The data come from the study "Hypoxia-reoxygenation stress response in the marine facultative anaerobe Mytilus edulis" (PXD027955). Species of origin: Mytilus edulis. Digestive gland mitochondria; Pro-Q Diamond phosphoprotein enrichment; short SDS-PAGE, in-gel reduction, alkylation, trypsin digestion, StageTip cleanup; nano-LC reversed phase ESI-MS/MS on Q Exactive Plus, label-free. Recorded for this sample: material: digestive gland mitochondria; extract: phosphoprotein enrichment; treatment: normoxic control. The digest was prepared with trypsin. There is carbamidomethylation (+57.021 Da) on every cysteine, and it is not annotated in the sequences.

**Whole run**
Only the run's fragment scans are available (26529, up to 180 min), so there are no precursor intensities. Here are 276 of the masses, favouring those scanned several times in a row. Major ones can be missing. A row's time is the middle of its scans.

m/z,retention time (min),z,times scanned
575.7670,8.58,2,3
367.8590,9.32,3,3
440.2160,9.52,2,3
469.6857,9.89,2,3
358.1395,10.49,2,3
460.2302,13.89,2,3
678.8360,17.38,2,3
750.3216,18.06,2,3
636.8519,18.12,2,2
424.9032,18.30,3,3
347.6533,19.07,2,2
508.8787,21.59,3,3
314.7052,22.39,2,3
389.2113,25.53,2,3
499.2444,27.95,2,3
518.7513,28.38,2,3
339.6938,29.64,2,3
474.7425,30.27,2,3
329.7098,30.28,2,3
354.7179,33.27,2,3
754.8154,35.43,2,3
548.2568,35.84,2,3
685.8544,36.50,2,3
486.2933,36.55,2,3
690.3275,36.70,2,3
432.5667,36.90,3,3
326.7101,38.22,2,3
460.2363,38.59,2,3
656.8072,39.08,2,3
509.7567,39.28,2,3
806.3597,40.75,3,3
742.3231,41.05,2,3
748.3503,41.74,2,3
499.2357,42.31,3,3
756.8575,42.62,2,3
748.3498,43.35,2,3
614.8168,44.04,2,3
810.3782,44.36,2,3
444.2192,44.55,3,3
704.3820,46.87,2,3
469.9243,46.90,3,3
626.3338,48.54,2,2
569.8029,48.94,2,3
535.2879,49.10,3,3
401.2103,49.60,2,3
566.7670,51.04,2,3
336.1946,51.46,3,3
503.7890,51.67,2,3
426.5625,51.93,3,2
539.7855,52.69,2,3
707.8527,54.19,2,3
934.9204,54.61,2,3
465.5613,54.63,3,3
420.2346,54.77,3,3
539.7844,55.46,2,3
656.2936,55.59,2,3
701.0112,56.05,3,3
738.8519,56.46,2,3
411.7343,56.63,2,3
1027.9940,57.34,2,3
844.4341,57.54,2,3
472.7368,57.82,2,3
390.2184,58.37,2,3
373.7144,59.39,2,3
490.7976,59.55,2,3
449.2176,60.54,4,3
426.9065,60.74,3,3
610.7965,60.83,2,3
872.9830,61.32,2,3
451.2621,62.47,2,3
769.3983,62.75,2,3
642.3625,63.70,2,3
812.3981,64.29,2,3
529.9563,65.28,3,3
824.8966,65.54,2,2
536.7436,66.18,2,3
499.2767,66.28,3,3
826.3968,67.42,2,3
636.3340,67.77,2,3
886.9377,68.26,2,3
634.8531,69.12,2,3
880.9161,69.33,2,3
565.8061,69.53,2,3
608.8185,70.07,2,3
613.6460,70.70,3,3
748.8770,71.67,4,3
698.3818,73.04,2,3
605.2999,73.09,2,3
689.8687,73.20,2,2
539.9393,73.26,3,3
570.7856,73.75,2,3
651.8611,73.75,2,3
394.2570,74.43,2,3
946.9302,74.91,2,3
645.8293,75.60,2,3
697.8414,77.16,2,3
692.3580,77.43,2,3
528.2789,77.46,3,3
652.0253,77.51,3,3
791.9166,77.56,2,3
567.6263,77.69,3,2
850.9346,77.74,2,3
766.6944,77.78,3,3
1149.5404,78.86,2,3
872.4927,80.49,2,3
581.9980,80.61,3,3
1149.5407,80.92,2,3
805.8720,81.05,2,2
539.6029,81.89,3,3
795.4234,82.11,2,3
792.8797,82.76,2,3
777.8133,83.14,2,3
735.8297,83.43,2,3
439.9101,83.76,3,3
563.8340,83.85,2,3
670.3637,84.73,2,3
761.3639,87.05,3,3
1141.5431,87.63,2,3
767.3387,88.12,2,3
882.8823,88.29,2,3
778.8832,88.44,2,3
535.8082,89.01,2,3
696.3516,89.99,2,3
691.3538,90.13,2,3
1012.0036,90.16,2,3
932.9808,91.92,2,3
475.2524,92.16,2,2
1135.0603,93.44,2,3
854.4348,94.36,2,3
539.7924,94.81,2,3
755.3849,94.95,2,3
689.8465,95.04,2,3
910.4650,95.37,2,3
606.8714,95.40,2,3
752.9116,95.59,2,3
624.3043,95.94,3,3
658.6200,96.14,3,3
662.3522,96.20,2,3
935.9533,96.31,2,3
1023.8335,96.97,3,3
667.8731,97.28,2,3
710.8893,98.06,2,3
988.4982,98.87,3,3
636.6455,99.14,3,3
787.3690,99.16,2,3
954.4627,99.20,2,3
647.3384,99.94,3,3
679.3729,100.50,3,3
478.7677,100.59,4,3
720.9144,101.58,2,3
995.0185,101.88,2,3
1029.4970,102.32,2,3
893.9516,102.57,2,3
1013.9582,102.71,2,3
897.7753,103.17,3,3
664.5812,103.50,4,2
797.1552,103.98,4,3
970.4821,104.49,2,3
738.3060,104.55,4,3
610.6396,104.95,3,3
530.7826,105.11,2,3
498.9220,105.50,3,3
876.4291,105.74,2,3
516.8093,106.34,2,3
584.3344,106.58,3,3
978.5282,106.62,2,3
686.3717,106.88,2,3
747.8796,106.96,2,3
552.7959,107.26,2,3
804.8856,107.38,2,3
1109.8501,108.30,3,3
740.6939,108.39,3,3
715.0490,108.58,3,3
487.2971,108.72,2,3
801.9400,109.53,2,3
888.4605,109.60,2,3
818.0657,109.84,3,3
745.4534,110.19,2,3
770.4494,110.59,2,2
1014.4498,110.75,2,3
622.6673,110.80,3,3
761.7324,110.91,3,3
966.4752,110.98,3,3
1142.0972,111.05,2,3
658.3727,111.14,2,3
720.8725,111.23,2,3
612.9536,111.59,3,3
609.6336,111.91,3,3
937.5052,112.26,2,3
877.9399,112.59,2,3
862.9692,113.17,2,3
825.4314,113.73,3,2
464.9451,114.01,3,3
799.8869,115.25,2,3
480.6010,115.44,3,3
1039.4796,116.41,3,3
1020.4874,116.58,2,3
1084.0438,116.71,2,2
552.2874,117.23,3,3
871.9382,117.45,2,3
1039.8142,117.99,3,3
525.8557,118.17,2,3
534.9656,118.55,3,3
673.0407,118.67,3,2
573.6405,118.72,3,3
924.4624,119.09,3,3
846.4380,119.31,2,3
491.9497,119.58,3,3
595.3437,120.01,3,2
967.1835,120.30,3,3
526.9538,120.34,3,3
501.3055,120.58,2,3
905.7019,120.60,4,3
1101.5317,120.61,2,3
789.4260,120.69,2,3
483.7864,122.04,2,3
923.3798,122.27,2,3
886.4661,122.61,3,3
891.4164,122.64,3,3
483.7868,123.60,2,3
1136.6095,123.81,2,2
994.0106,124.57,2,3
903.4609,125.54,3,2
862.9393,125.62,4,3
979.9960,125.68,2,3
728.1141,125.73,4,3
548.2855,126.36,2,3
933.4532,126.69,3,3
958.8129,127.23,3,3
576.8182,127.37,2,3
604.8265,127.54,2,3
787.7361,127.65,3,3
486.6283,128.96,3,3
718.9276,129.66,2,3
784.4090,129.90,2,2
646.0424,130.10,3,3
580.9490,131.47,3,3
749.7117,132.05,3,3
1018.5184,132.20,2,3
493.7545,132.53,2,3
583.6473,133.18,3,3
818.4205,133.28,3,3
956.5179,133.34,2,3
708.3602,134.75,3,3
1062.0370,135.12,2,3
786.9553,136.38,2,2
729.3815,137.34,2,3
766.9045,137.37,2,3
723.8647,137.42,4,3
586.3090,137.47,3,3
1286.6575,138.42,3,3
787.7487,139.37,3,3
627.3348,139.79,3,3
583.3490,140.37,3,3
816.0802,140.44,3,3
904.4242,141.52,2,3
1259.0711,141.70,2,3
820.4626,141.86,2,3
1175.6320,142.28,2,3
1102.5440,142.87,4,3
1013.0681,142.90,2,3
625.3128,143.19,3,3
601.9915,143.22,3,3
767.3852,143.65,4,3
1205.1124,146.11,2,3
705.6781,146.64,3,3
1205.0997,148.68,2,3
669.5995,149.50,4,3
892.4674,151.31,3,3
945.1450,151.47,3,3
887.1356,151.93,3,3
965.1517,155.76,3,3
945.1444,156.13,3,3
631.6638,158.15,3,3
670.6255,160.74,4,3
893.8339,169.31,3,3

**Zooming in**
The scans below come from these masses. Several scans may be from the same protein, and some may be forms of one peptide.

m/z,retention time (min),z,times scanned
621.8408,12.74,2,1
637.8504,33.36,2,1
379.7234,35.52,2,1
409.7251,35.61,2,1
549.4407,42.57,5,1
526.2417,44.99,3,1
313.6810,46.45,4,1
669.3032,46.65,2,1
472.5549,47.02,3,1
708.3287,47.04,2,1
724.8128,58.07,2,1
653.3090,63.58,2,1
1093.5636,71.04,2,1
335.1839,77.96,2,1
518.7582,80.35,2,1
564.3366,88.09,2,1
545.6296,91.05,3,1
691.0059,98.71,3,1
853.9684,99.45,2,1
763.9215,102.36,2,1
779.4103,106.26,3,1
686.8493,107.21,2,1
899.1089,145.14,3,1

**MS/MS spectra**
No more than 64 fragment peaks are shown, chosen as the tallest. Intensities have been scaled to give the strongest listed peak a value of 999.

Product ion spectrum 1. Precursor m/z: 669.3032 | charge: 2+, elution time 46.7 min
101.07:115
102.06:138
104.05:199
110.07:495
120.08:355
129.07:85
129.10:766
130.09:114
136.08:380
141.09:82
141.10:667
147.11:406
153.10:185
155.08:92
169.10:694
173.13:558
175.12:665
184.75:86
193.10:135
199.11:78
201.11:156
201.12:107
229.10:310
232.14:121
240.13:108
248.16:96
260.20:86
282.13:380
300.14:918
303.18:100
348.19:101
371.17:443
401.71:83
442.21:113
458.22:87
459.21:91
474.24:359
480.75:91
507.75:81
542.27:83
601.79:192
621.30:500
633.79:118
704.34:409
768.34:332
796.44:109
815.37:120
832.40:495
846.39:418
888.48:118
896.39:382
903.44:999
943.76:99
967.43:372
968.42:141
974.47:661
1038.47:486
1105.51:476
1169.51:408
Ranked matches:
1) APMAAQM(+15.99)FGNAGR, probability 0.90
Protein: Sterol carrier protein 2 (MEDL_47350, A0A8S3TTA5)
Peaks accounted for:
ion	m/z
y1	175.12
y2	232.14
y3	303.18
y5	474.24
y6	621.30
y7	768.34
y8	896.39
y9	967.43
y10	1038.47
y11	1169.51
y12^2+	633.79
b2	169.10
b3	300.14
b4	371.17
b5	442.21
y7-64	704.34
y8-64	832.40
y9-64	903.44
y10-64	974.47
y11-64	1105.51
y12-64^2+	601.79
b3-18	282.13
a2	141.10
int AG	129.07
int PM-28	201.11
int PM	229.10
imm Q	101.07
imm M	104.05
imm F	120.08

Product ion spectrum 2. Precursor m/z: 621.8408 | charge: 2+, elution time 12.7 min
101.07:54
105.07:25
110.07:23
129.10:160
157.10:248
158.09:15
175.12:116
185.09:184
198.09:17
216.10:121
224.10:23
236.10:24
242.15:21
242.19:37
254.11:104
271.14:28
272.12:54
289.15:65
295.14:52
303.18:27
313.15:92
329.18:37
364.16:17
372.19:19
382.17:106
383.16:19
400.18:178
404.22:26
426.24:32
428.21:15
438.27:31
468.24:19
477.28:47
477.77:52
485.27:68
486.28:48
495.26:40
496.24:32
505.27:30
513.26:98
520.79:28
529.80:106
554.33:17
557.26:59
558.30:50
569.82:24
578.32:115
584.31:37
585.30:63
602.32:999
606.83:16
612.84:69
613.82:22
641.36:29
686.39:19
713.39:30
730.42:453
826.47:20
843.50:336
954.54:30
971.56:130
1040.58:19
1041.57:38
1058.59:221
Ranked matches:
1) SPSQLKPTTQR, probability 0.99
Protein: Microtubule-associated protein RP/EB family member 1 (MEDL_23786, A0A8S3RY54)
Peaks accounted for:
ion	m/z
y1	175.12
y2	303.18
y3	404.22
y4	505.27
y5	602.32
y6	730.42
y7	843.50
y8	971.56
y8^2+	486.28
y9	1058.59
y9^2+	529.80
y10^2+	578.32
b2	185.09
b3	272.12
b4	400.18
b5	513.26
b6	641.36
y1-17	158.09
y5-18	584.31
y5-17	585.30
y6-17	713.39
y7-17	826.47
y8-17	954.54
y8-18^2+	477.28
y8-17^2+	477.77
y9-18	1040.58
y9-17	1041.57
y9-18^2+	520.79
y10-17^2+	569.82
b3-18	254.11
b4-18	382.17
b4-17	383.16
b5-18	495.26
b5-17	496.24
a2	157.10
a4	372.19
a5	485.27
parent-18^2+	612.84
int SQ-18	198.09
int SQ	216.10
int QL	242.15
int LK	242.19
int PSQ-18	295.14
int PSQ	313.15
int SQL	329.18
int PSQL	426.24
int PTTQ	428.21
int PSQLK	554.33
imm Q	101.07

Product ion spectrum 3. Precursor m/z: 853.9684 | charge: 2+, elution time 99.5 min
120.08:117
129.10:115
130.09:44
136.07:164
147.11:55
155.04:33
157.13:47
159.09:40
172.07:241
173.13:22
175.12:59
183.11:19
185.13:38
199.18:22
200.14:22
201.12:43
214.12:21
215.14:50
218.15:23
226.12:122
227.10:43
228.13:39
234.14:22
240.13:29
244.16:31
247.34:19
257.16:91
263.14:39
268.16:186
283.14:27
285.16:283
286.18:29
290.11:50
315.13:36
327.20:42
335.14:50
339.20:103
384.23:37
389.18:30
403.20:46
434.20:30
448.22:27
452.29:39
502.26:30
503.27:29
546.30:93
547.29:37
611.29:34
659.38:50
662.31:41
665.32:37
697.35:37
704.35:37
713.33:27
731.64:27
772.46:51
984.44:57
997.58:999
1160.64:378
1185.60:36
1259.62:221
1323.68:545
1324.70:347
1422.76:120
Ranked matches:
1) VYGNITRGLSVRESR, probability 0.60
Protein: PRDM7_9 (MEDL_43723, A0A8S3TH81), if the peptide is right
Peaks accounted for:
ion	m/z
y1	175.12
b2	263.14
b4	434.20
b5	547.29
b11	1160.64
imm Y	136.07

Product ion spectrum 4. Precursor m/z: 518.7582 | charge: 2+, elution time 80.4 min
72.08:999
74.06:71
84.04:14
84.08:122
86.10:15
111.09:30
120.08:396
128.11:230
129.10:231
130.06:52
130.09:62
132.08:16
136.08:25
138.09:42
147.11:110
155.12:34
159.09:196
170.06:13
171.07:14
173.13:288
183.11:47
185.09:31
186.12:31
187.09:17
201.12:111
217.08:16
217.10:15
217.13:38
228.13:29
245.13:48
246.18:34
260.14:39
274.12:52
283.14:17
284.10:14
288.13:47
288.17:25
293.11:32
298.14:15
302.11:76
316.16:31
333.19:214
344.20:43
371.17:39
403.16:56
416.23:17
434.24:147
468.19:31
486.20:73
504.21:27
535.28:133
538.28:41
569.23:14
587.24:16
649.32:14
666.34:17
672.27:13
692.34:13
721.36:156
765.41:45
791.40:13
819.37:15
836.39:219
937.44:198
Ranked matches:
1) VTDWTTWK, probability 0.99
Protein: Apextrin C-terminal domain-containing protein (MEDL_66263, A0A8S3VEZ4)
Peaks accounted for:
ion	m/z
y1	147.11
y2	333.19
y3	434.24
y4	535.28
y5	721.36
y6	836.39
y7	937.44
b2	201.12
y1-18	129.10
y1-17	130.09
y2-17	316.16
y3-18	416.23
b2-18	183.11
b3-18	298.14
a2	173.13
int TD	217.08
int WT-28	260.14
int DW-28	274.12
int WT	288.13
int DW	302.11
int TDW	403.16
imm V	72.08
imm T	74.06
imm K-17	84.08
imm W	159.09
Probable second peptide in the scan: FDGKPFVVQYEVK, 3+, precursor 519.28. Ions: y2 246.18, y4 538.28, y5 666.34, b6 692.34, y6 765.41, b7 791.40

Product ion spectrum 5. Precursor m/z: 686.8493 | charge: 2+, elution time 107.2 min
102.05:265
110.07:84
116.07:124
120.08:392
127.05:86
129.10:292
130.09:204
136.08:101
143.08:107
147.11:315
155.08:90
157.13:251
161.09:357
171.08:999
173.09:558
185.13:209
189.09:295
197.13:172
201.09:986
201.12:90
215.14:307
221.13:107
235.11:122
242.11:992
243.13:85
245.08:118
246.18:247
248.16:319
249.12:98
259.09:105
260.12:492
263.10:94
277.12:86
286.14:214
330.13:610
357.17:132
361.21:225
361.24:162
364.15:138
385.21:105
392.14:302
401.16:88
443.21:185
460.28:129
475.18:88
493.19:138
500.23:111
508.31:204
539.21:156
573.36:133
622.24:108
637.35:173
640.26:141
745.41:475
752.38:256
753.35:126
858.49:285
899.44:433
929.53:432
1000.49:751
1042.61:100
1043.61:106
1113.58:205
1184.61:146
Ranked matches:
1) TSALTFDEFITK, probability 0.90
Protein: Flavin reductase like domain-containing protein (MEDL_34608, A0A8S3SWM5)
Peaks accounted for:
ion	m/z
y1	147.11
y2	248.16
y3	361.24
y4	508.31
y5	637.35
y6	752.38
y7	899.44
y8	1000.49
y9	1113.58
y10	1184.61
b2	189.09
b3	260.12
y1-18	129.10
y1-17	130.09
b2-18	171.08
b3-18	242.11
a2	161.09
int AL-28	157.13
int AL	185.13
int LT-18	197.13
int LT	215.14
int TF-28	221.13
int FD-28	235.11
int DE	245.08
int TF	249.12
int FD	263.10
int EF	277.12
int TFD	364.15
int FDE	392.14
int TFDE	493.19
int FDEF	539.21
imm E	102.05
imm F	120.08
Probable second peptide in the scan: AEEIALGDIVDVK, 2+, precursor 686.37. Ions: b2 201.09, y2 246.18, b3 330.13, y3 361.21, b4 443.21, y4 460.28, y5 573.36, y7 745.41, y8 858.49, y9 929.53, y10 1042.61

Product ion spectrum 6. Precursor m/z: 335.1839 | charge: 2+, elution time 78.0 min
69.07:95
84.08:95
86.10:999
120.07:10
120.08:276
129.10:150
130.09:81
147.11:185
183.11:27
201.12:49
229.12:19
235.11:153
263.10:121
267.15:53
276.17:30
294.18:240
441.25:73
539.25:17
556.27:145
Ranked matches: not identified

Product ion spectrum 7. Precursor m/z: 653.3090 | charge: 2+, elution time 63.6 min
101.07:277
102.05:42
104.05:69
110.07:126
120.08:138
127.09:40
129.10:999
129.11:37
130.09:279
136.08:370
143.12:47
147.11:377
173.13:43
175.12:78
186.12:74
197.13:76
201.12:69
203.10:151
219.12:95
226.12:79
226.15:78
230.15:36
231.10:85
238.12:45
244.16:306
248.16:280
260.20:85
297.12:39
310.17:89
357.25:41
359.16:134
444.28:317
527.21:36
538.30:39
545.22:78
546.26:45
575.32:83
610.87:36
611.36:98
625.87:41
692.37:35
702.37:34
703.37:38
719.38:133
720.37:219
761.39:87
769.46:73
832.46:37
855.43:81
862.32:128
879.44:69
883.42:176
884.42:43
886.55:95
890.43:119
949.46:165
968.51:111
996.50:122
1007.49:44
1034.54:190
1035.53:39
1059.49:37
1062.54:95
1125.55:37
Ranked matches:
1) DGDKEWMPVTK, probability 0.99
Protein: Small ribosomal subunit protein uS5 (MEDL_48894, A0A8S3TRQ2)
Peaks accounted for:
ion	m/z
y1	147.11
y2	248.16
y4	444.28
y5	575.32
y6	761.39
y7	890.43
b5	545.22
b7	862.32
y1-18	129.10
y1-17	130.09
y2-18	230.15
b5-18	527.21
imm E	102.05
imm M	104.05

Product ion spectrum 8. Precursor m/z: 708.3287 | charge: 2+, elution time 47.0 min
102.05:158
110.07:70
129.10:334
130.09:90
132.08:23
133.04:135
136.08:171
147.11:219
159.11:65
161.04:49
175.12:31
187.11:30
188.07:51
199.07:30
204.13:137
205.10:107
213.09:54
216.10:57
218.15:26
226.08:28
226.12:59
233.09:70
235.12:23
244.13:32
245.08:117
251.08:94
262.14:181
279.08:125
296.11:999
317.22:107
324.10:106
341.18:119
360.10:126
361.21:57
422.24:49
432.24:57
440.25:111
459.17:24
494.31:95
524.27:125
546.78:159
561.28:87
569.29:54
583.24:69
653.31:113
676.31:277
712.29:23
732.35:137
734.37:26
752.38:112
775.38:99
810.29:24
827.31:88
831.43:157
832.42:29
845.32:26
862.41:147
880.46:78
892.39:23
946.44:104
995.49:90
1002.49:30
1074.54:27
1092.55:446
Ranked matches:
1) CYPDKVEYVDK, probability 0.99
Protein: Vacuolar protein sorting-associated protein 35 (MEDL_10912, A0A8S3QNE7)
Peaks accounted for:
ion	m/z
y1	147.11
y2	262.14
y3	361.21
y4	524.27
y5	653.31
y6	752.38
y8	995.49
y9	1092.55
y9^2+	546.78
b2	324.10
b7	892.39
y1-18	129.10
y1-17	130.09
y2-18	244.13
y6-18	734.37
y9-18	1074.54
a1	133.04
a2	296.11
int PD	213.09
int PDK	341.18
int PDKV	440.25
int PDKVE	569.29
int PDKVEY	732.35
imm E	102.05
imm Y	136.08

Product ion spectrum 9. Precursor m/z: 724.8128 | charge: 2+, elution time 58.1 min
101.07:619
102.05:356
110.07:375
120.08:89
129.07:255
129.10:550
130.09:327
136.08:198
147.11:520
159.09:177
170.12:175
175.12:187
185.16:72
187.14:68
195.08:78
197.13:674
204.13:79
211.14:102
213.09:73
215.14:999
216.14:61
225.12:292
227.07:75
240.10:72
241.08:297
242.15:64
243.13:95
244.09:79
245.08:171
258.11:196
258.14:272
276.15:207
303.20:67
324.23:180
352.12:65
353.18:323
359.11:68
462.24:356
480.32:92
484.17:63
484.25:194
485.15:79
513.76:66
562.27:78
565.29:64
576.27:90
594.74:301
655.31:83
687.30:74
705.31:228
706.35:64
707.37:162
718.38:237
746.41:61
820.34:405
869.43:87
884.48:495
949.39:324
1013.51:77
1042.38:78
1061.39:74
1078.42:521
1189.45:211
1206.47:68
Ranked matches:
1) EIQEEDENWEK, probability 0.99
Protein: Vacuolar protein sorting-associated protein 35 (MEDL_10912, A0A8S3QNE7)
Peaks accounted for:
ion	m/z
y1	147.11
y2	276.15
y3	462.24
y4	576.27
y5	705.31
y6	820.34
y7	949.39
y8	1078.42
y9	1206.47
b2	243.13
y1-18	129.10
y1-17	130.09
y2-18	258.14
y5-18	687.30
y8-17	1061.39
y9-17	1189.45
y9-18^2+	594.74
b2-18	225.12
b3-18	353.18
a1	102.05
a2	215.14
int ED-18	227.07
int QE-18	240.10
int IQ	242.15
int EN	244.09
int ED	245.08
int QE	258.11
int DEN	359.11
imm Q	101.07
imm W	159.09

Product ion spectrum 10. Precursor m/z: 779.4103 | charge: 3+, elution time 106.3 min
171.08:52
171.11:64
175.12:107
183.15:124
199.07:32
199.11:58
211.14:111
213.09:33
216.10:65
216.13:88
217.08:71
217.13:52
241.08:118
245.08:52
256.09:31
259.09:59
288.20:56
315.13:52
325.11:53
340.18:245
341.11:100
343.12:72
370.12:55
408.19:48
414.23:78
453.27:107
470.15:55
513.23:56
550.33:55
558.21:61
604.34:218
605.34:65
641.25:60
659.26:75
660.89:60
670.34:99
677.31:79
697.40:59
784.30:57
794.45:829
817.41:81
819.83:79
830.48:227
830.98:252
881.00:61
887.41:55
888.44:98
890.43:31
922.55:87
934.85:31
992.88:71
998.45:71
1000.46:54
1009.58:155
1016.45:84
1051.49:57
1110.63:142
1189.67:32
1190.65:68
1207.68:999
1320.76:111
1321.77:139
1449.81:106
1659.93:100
Ranked matches: unknown

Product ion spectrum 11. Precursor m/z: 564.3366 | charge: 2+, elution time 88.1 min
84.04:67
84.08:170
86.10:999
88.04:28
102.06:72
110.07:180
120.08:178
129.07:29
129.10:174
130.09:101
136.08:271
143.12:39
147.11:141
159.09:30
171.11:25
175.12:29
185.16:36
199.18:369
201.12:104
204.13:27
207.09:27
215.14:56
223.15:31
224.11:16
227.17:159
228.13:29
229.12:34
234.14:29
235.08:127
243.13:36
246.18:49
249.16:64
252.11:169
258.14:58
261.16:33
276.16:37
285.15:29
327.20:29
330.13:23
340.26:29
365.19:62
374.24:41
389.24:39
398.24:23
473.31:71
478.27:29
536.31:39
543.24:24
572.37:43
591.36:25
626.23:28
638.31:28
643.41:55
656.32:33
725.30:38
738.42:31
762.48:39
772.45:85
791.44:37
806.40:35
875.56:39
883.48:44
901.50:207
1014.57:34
Ranked matches:
1) LLEEAVNIVK, probability 0.99
Protein: Vacuolar protein sorting-associated protein 35 (MEDL_10912, A0A8S3QNE7)
Peaks accounted for:
ion	m/z
y1	147.11
y2	246.18
y4	473.31
y5	572.37
y6	643.41
y7	772.45
y8	901.50
y9	1014.57
b2	227.17
y1-18	129.10
y1-17	130.09
y8-18	883.48
a2	199.18
int AV-28	143.12
int AV	171.11
int LE-28	215.14
int NI	228.13
int LE	243.13
int AVN	285.15
int VNI	327.20
int EEA	330.13
int AVNI	398.24
imm E-18	84.04
imm K-17	84.08
imm L/I	86.10
imm E	102.06

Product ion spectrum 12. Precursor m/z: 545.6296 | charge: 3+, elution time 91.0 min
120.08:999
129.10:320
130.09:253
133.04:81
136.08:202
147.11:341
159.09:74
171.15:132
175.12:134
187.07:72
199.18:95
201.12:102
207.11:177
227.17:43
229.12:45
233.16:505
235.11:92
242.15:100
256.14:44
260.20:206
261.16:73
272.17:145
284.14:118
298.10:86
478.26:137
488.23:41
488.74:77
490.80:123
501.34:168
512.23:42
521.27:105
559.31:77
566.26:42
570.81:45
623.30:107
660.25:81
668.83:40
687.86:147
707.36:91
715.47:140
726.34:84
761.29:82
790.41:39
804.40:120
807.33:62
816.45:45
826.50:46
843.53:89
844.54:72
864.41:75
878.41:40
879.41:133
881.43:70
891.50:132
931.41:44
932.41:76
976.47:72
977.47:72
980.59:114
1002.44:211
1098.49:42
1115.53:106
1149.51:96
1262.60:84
Ranked matches:
1) IFSFCHQTIGALIK, probability 0.99
Protein: Vacuolar protein sorting-associated protein 35 (MEDL_10912, A0A8S3QNE7)
Peaks accounted for:
ion	m/z
y1	147.11
y2	260.20
y5	501.34
y7	715.47
y8	843.53
y9	980.59
y9^2+	490.80
y10^2+	570.81
y12^2+	687.86
b2	261.16
b11	1262.60
y1-18	129.10
y1-17	130.09
y8-17	826.50
a2	233.16
int LI-28	199.18
int FS-28	207.11
int LI	227.17
int FS	235.11
int IGA	242.15
int CH	298.10
imm F	120.08
imm C(cam)	133.04

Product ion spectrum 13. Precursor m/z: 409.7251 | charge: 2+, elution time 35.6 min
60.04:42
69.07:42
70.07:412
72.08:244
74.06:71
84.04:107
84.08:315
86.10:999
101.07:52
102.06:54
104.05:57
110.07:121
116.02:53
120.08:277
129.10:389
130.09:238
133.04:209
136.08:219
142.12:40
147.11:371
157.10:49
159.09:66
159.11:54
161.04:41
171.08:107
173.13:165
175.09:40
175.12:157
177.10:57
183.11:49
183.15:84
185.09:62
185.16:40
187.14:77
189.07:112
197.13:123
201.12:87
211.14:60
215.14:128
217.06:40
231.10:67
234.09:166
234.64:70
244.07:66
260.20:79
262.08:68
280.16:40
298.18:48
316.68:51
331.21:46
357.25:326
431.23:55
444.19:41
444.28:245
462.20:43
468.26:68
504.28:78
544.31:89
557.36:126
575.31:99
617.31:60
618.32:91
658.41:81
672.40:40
Ranked matches:
1) CTISPLK, probability 0.99
Protein: Uncharacterized protein (MEDL_32011, A0A8S3SFH6)
Peaks accounted for:
ion	m/z
y1	147.11
y2	260.20
y3	357.25
y4	444.28
y5	557.36
y6	658.41
b2	262.08
b4	462.20
y1-18	129.10
y1-17	130.09
b2-18	244.07
b4-18	444.19
a1	133.04
a2	234.09
int SP-28	157.10
int IS-28	173.13
int IS-18	183.11
int PL-28	183.15
int SP	185.09
int TI-28	187.14
int TI-18	197.13
int IS	201.12
int PL	211.14
int TI	215.14
int ISP-18	280.16
int ISP	298.18
imm S	60.04
imm P	70.07
imm T	74.06
imm K-17	84.08
imm L/I	86.10

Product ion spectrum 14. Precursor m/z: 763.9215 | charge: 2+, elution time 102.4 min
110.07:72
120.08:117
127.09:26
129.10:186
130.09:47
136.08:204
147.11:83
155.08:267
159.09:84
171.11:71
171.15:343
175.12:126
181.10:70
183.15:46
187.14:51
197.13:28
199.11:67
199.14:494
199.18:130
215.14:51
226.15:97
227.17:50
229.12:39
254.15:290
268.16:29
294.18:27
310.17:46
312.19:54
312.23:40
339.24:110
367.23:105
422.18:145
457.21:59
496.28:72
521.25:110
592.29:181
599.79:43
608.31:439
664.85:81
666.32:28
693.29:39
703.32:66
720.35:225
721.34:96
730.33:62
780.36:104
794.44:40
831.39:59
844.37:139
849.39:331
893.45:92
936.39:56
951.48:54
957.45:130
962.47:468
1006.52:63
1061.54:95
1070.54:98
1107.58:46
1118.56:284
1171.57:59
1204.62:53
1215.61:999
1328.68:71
Ranked matches:
1) VVLPGVLEQAVSCR, probability 0.99
Protein: Vacuolar protein sorting-associated protein 35 (MEDL_10912, A0A8S3QNE7)
Peaks accounted for:
ion	m/z
y1	175.12
y3	422.18
y4	521.25
y5	592.29
y6	720.35
y7	849.39
y8	962.47
y9	1061.54
y10	1118.56
y11	1215.61
y11^2+	608.31
y12^2+	664.85
b2	199.14
b3	312.23
y6-17	703.32
y11-17^2+	599.79
a2	171.15
int PG-28	127.09
int PG	155.08
int AV	171.11
int PGV	254.15
int LPG	268.16
int VLPG	367.23
int PGVLE	496.28

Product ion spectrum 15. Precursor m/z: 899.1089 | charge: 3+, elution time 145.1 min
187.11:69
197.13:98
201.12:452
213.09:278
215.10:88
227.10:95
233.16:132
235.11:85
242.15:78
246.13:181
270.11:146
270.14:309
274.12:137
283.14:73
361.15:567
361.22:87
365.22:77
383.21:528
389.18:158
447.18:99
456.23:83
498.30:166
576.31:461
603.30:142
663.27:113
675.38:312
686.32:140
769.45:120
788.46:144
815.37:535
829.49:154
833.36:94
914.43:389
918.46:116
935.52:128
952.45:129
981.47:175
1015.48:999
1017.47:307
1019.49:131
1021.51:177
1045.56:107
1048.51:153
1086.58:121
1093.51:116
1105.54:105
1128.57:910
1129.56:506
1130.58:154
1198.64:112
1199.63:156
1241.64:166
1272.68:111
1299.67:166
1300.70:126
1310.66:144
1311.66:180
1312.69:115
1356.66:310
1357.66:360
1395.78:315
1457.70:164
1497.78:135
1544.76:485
Ranked matches:
1) SLCLFLGPDFSTDIITVETSDHAR isolated at M+1, probability 0.99
Protein: MVP (MEDL_1334, A0A8S3PPQ6)
Peaks accounted for:
ion	m/z
y3	383.21
y6	686.32
y7	815.37
y8	914.43
y9	1015.48
y10	1128.57
y11	1241.64
y12	1356.66
y13	1457.70
y14	1544.76
y17^2+	952.45
b2	201.12
b3	361.15
b4-18	456.23
b5-18	603.30
int PD	213.09
int FS	235.11
int LC-28	246.13
int GPD	270.11
int LC	274.12
int PDFS	447.18
y12 isotope	1357.66

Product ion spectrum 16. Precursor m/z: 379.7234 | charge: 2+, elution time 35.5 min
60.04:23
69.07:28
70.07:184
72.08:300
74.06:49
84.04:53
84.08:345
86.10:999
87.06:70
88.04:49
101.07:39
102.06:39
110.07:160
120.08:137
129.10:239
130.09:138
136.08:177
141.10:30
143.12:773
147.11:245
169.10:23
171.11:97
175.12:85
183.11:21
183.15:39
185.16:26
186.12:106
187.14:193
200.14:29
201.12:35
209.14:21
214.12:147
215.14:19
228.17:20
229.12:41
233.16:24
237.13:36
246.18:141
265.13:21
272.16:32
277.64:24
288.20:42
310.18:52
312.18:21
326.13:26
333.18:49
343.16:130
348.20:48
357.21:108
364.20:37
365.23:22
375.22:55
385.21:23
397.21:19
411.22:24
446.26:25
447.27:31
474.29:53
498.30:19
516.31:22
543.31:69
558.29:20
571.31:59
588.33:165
Ranked matches:
1) GLNVEVK, probability 0.90
Protein: Band 7 domain-containing protein (MEDL_65999, A0A8S3VE92)
Peaks accounted for:
ion	m/z
y1	147.11
y2	246.18
y3	375.22
y4	474.29
y5	588.33
b2	171.11
y1-18	129.10
y1-17	130.09
y2-18	228.17
y3-18	357.21
y5-17	571.31
a2	143.12
int NV-28	186.12
int VE-28	201.12
int NV	214.12
int VE	229.12
int NVE	343.16
imm V	72.08
imm E-18	84.04
imm K-17	84.08
imm L/I	86.10
imm N	87.06
imm E	102.06

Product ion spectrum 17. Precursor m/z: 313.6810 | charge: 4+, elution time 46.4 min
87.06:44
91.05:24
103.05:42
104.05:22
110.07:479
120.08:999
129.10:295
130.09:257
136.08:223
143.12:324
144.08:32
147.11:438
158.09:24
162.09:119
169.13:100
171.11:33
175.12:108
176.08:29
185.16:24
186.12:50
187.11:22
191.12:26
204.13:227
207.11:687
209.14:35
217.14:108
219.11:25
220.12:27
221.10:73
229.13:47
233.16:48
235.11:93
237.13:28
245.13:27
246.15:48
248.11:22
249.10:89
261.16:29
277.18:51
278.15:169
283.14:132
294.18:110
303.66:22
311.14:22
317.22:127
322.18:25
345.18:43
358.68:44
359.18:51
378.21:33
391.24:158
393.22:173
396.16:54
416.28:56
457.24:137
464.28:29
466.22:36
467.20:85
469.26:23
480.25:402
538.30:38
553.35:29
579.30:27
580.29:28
Ranked matches:
1) TQHFAIHVLGK isolated at M+1, probability 0.99
Protein: Flavin reductase like domain-containing protein (MEDL_34608, A0A8S3SWM5)
Peaks accounted for:
ion	m/z
y1	147.11
y2	204.13
y3	317.22
y4	416.28
y5	553.35
y5^2+	277.18
y1-18	129.10
y1-17	130.09
y2-18	186.12
y2-17	187.11
int AIH	322.18
int HFAI	469.26
imm H	110.07
imm F	120.08

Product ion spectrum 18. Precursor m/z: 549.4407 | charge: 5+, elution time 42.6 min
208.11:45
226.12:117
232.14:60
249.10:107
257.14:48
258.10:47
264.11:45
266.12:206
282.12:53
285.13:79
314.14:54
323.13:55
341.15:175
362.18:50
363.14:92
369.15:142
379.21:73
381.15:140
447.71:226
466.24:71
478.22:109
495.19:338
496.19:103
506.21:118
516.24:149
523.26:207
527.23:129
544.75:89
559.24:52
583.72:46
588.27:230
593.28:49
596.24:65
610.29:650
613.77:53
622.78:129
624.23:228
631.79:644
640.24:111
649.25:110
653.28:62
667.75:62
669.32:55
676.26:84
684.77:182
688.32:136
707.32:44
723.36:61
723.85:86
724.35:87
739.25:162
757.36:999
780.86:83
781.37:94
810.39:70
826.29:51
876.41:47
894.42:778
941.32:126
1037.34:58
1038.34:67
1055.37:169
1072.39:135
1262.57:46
Ranked matches:
1) HQDNEDSDNKNALSSGHHFSGSFGR, probability 0.99
Protein: Apextrin C-terminal domain-containing protein (MEDL_66263, A0A8S3VEZ4)
Peaks accounted for:
ion	m/z
y2	232.14
y3	379.21
y4	466.24
y5	523.26
y6	610.29
y7	757.36
y8	894.42
y8^2+	447.71
y9^2+	516.24
y10^2+	544.75
y11^2+	588.27
y12	1262.57
y12^2+	631.79
y13^2+	688.32
y14^2+	723.85
y15^2+	780.86
y20^3+	707.32
b2	266.12
b3	381.15
b4	495.19
b5	624.23
b7	826.29
b8	941.32
b9	1055.37
b11^2+	649.25
b12^2+	684.77
y3-17	362.18
y8-18	876.41
y12-18^2+	622.78
b2-17	249.10
b3-18	363.14
b9-18	1037.34
b9-17	1038.34
b10-17^2+	583.72
b11-18^2+	640.24
b12-17^2+	676.26
a5	596.24
int HF-28	257.14
int SGH-18	264.11
int SGH	282.12
int HF	285.13
int SSGH	369.15
y14^2+ isotope	724.35
y15^2+ isotope	781.37

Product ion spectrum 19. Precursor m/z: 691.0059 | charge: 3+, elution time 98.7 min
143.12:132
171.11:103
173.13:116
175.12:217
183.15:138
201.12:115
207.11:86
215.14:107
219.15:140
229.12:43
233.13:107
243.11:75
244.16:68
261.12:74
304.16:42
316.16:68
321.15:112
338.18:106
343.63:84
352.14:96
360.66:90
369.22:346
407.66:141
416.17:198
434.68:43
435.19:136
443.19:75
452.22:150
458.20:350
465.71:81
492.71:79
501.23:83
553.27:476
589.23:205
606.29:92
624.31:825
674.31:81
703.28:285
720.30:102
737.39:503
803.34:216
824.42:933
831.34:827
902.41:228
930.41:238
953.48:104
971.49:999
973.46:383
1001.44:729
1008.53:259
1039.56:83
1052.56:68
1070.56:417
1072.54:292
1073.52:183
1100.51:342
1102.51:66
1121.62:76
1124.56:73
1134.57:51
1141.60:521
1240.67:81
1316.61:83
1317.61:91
Ranked matches:
1) GREDMNQVAVFSLATNYR, probability 0.99
Protein: Single-stranded DNA-binding protein (MEDL_68606, A0A8S3VKU0)
Peaks accounted for:
ion	m/z
y1	175.12
y2	338.18
y3	452.22
y4	553.27
y5	624.31
y6	737.39
y7	824.42
y8	971.49
y9	1070.56
y10	1141.60
y11	1240.67
b4	458.20
b5	589.23
b6	703.28
b6^2+	352.14
b7	831.34
b7^2+	416.17
b8	930.41
b8^2+	465.71
b9	1001.44
b9^2+	501.23
b10	1100.51
y2-17	321.15
y8-18	953.48
y9-18	1052.56
y10-17	1124.56
b6-17^2+	343.63
b7-17^2+	407.66
b9-17^2+	492.71
b12-18	1316.61
a7	803.34
a8	902.41
int VA-28	143.12
int VA	171.11
int SL-28	173.13
int SL	201.12
int NQ	243.11
b12-18 isotope	1317.61

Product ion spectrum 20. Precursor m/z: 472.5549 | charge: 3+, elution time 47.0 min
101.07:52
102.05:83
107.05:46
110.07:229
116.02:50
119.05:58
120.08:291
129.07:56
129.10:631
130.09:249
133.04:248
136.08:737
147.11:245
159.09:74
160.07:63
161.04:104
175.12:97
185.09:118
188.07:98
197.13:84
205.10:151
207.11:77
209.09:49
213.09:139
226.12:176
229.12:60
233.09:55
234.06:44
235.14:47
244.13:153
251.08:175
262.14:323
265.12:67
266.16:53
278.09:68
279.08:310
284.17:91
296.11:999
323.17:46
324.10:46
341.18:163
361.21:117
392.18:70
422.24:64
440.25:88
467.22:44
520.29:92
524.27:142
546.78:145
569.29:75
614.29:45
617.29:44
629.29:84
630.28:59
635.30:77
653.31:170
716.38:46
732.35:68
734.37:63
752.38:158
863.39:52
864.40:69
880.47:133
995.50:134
The same neutral mass as scan 8, at another charge and at about the same time. Shared peaks include scan 8's y1, y2, y3, y4, y5, y6, y8 and y9^2+.
Ranked matches:
1) CYPDKVEYVDK, probability 0.99
Protein: Vacuolar protein sorting-associated protein 35 (MEDL_10912, A0A8S3QNE7)
Peaks accounted for:
ion	m/z
y1	147.11
y2	262.14
y3	361.21
y4	524.27
y5	653.31
y6	752.38
y7	880.47
y8	995.50
y9^2+	546.78
b2	324.10
y1-18	129.10
y1-17	130.09
y2-18	244.13
y5-18	635.30
y6-18	734.37
a1	133.04
a2	296.11
int PD-28	185.09
int PD	213.09
int VE	229.12
int PDK	341.18
int VEY	392.18
int PDKV	440.25
int PDKVE	569.29
imm E	102.05
imm Y	136.08

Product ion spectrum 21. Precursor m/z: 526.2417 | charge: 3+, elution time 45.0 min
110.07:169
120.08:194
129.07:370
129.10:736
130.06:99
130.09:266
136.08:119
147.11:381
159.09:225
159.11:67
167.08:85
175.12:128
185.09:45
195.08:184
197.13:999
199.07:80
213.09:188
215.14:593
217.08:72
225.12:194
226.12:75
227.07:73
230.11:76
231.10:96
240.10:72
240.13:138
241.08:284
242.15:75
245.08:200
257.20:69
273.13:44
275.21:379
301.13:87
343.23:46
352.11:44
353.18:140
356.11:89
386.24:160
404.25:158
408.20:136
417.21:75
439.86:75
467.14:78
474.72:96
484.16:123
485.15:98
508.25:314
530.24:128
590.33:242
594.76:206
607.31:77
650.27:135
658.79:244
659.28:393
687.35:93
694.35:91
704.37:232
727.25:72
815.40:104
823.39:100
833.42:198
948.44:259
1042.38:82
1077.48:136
Compared with scan 9, this peptide measures about 128.09 Da heavier. The peaks in common include scan 9's y1. Shifted by that mass: scan 9's y2 to 404.25 (y3 here), y3 to 590.33 (y4 here), y4 to 704.37 (y5 here), y5 to 833.42 (y6 here), y6 to 948.44 (y7 here).
Ranked matches:
1) EIQEEDENWEKK, probability 0.99
Protein: Vacuolar protein sorting-associated protein 35 (MEDL_10912, A0A8S3QNE7)
Peaks accounted for:
ion	m/z
y1	147.11
y2	275.21
y3	404.25
y4	590.33
y5	704.37
y6	833.42
y6^2+	417.21
y7	948.44
y7^2+	474.72
y8	1077.48
y1-18	129.10
y1-17	130.09
y2-18	257.20
y3-18	386.24
y5-17	687.35
y6-18	815.40
y6-18^2+	408.20
y8-18^2+	530.24
y9-18^2+	594.76
y10-18^2+	658.79
y10-17^2+	659.28
b2-18	225.12
b3-18	353.18
a2	215.14
int ED-28	217.08
int ED-18	227.07
int IQ	242.15
int ED	245.08
int NW-28	273.13
int NW	301.13
imm W	159.09

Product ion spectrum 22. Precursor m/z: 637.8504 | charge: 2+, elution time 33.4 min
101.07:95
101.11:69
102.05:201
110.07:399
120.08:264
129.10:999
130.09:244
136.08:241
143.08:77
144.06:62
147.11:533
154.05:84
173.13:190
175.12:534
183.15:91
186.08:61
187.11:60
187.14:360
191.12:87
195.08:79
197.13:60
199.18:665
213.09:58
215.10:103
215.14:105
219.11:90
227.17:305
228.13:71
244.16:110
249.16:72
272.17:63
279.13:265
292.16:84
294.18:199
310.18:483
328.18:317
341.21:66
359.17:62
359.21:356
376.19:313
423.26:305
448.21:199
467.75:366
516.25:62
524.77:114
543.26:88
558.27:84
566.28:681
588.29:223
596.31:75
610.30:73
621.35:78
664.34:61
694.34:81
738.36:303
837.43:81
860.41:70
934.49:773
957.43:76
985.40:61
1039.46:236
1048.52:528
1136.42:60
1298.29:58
Ranked matches:
1) LINPVQNHSPR, probability 0.99
Protein: Ragulator complex protein LAMTOR1 (MEDL_65870, A0A8S3VCH2)
Peaks accounted for:
ion	m/z
y1	175.12
y2	272.17
y3	359.21
y5	610.30
y6	738.36
y7	837.43
y8	934.49
y8^2+	467.75
y9	1048.52
y9^2+	524.77
b2	227.17
y9-17^2+	516.25
a2	199.18
imm Q	101.07
imm H	110.07

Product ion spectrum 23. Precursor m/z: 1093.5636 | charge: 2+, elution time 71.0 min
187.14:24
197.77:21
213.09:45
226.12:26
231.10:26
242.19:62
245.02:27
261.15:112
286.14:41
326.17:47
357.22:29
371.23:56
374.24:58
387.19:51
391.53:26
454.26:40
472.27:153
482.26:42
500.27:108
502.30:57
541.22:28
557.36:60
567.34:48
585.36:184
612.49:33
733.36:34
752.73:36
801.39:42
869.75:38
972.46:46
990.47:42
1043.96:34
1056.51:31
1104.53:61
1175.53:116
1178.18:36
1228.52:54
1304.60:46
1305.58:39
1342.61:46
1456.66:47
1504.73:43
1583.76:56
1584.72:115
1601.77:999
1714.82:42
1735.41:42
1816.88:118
Ranked matches:
1) IKETLPSLEANEETEQINK, probability 0.99
Protein: Vacuolar protein sorting-associated protein 35 (MEDL_10912, A0A8S3QNE7)
Peaks accounted for:
ion	m/z
y2	261.15
y3	374.24
y4	502.30
y8	990.47
y9	1104.53
y11	1304.60
y13	1504.73
y14	1601.77
y14^2+	801.39
y15	1714.82
b2	242.19
b3	371.23
b4	472.27
b5	585.36
y3-17	357.22
y8-18	972.46
y14-18	1583.76
y14-17	1584.72
b4-18	454.26
b5-18	567.34
a5	557.36
int ET-18	213.09
int ET	231.10

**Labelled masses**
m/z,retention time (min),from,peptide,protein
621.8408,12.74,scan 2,SPSQLKPTTQR,Microtubule-associated protein RP/EB family member 1 (A0A8S3RY54)
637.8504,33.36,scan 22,LINPVQNHSPR,Ragulator complex protein LAMTOR1 (A0A8S3VCH2)
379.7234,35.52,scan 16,GLNVEVK,Band 7 domain-containing protein (A0A8S3VE92)
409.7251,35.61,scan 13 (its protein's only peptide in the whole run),CTISPLK,Uncharacterized protein (A0A8S3SFH6) (rests on one peptide)
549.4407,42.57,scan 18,HQDNEDSDNKNALSSGHHFSGSFGR,Apextrin C-terminal domain-containing protein (A0A8S3VEZ4)
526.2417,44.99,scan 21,EIQEEDENWEKK,Vacuolar protein sorting-associated protein 35 (A0A8S3QNE7)
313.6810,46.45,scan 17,TQHFAIHVLGK isolated at M+1,Flavin reductase like domain-containing protein (A0A8S3SWM5)
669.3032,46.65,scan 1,APMAAQM(+15.99)FGNAGR,Sterol carrier protein 2 (A0A8S3TTA5)
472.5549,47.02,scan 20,CYPDKVEYVDK,Vacuolar protein sorting-associated protein 35 (A0A8S3QNE7)
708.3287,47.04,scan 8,CYPDKVEYVDK,Vacuolar protein sorting-associated protein 35 (A0A8S3QNE7)
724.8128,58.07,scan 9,EIQEEDENWEK,Vacuolar protein sorting-associated protein 35 (A0A8S3QNE7)
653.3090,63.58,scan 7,DGDKEWMPVTK,Small ribosomal subunit protein uS5 (A0A8S3TRQ2)
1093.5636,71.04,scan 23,IKETLPSLEANEETEQINK,Vacuolar protein sorting-associated protein 35 (A0A8S3QNE7)
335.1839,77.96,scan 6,unknown,-
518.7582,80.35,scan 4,VTDWTTWK,Apextrin C-terminal domain-containing protein (A0A8S3VEZ4)
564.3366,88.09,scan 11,LLEEAVNIVK,Vacuolar protein sorting-associated protein 35 (A0A8S3QNE7)
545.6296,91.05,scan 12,IFSFCHQTIGALIK,Vacuolar protein sorting-associated protein 35 (A0A8S3QNE7)
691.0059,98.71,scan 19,GREDMNQVAVFSLATNYR,Single-stranded DNA-binding protein (A0A8S3VKU0)
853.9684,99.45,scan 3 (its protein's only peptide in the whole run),VYGNITRGLSVRESR (uncertain),"PRDM7_9 (A0A8S3TH81), if the peptide is right (rests on one peptide)"
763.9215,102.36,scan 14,VVLPGVLEQAVSCR,Vacuolar protein sorting-associated protein 35 (A0A8S3QNE7)
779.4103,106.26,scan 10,unknown,-
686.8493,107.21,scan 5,TSALTFDEFITK,Flavin reductase like domain-containing protein (A0A8S3SWM5)
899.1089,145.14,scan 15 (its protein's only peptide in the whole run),SLCLFLGPDFSTDIITVETSDHAR isolated at M+1,MVP (A0A8S3PPQ6) (rests on one peptide)

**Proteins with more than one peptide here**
- Scans 4 and 18: 2 peptides of Apextrin C-terminal domain-containing protein (MEDL_66263, A0A8S3VEZ4). These scans cover residues 44-68 and 83-90 of its 223 residues.
- Scans 5 and 17: 2 peptides of Flavin reductase like domain-containing protein (MEDL_34608, A0A8S3SWM5). These scans cover residues 183-193 and 360-371 of its 409 residues.
- Scans 8, 9, 11, 12, 14, 20, 21 and 23: 7 peptides of Vacuolar protein sorting-associated protein 35 (MEDL_10912, A0A8S3QNE7). These scans cover residues 17-26, 245-258, 365-375, 549-560, 564-577 and 753-771 of its 799 residues.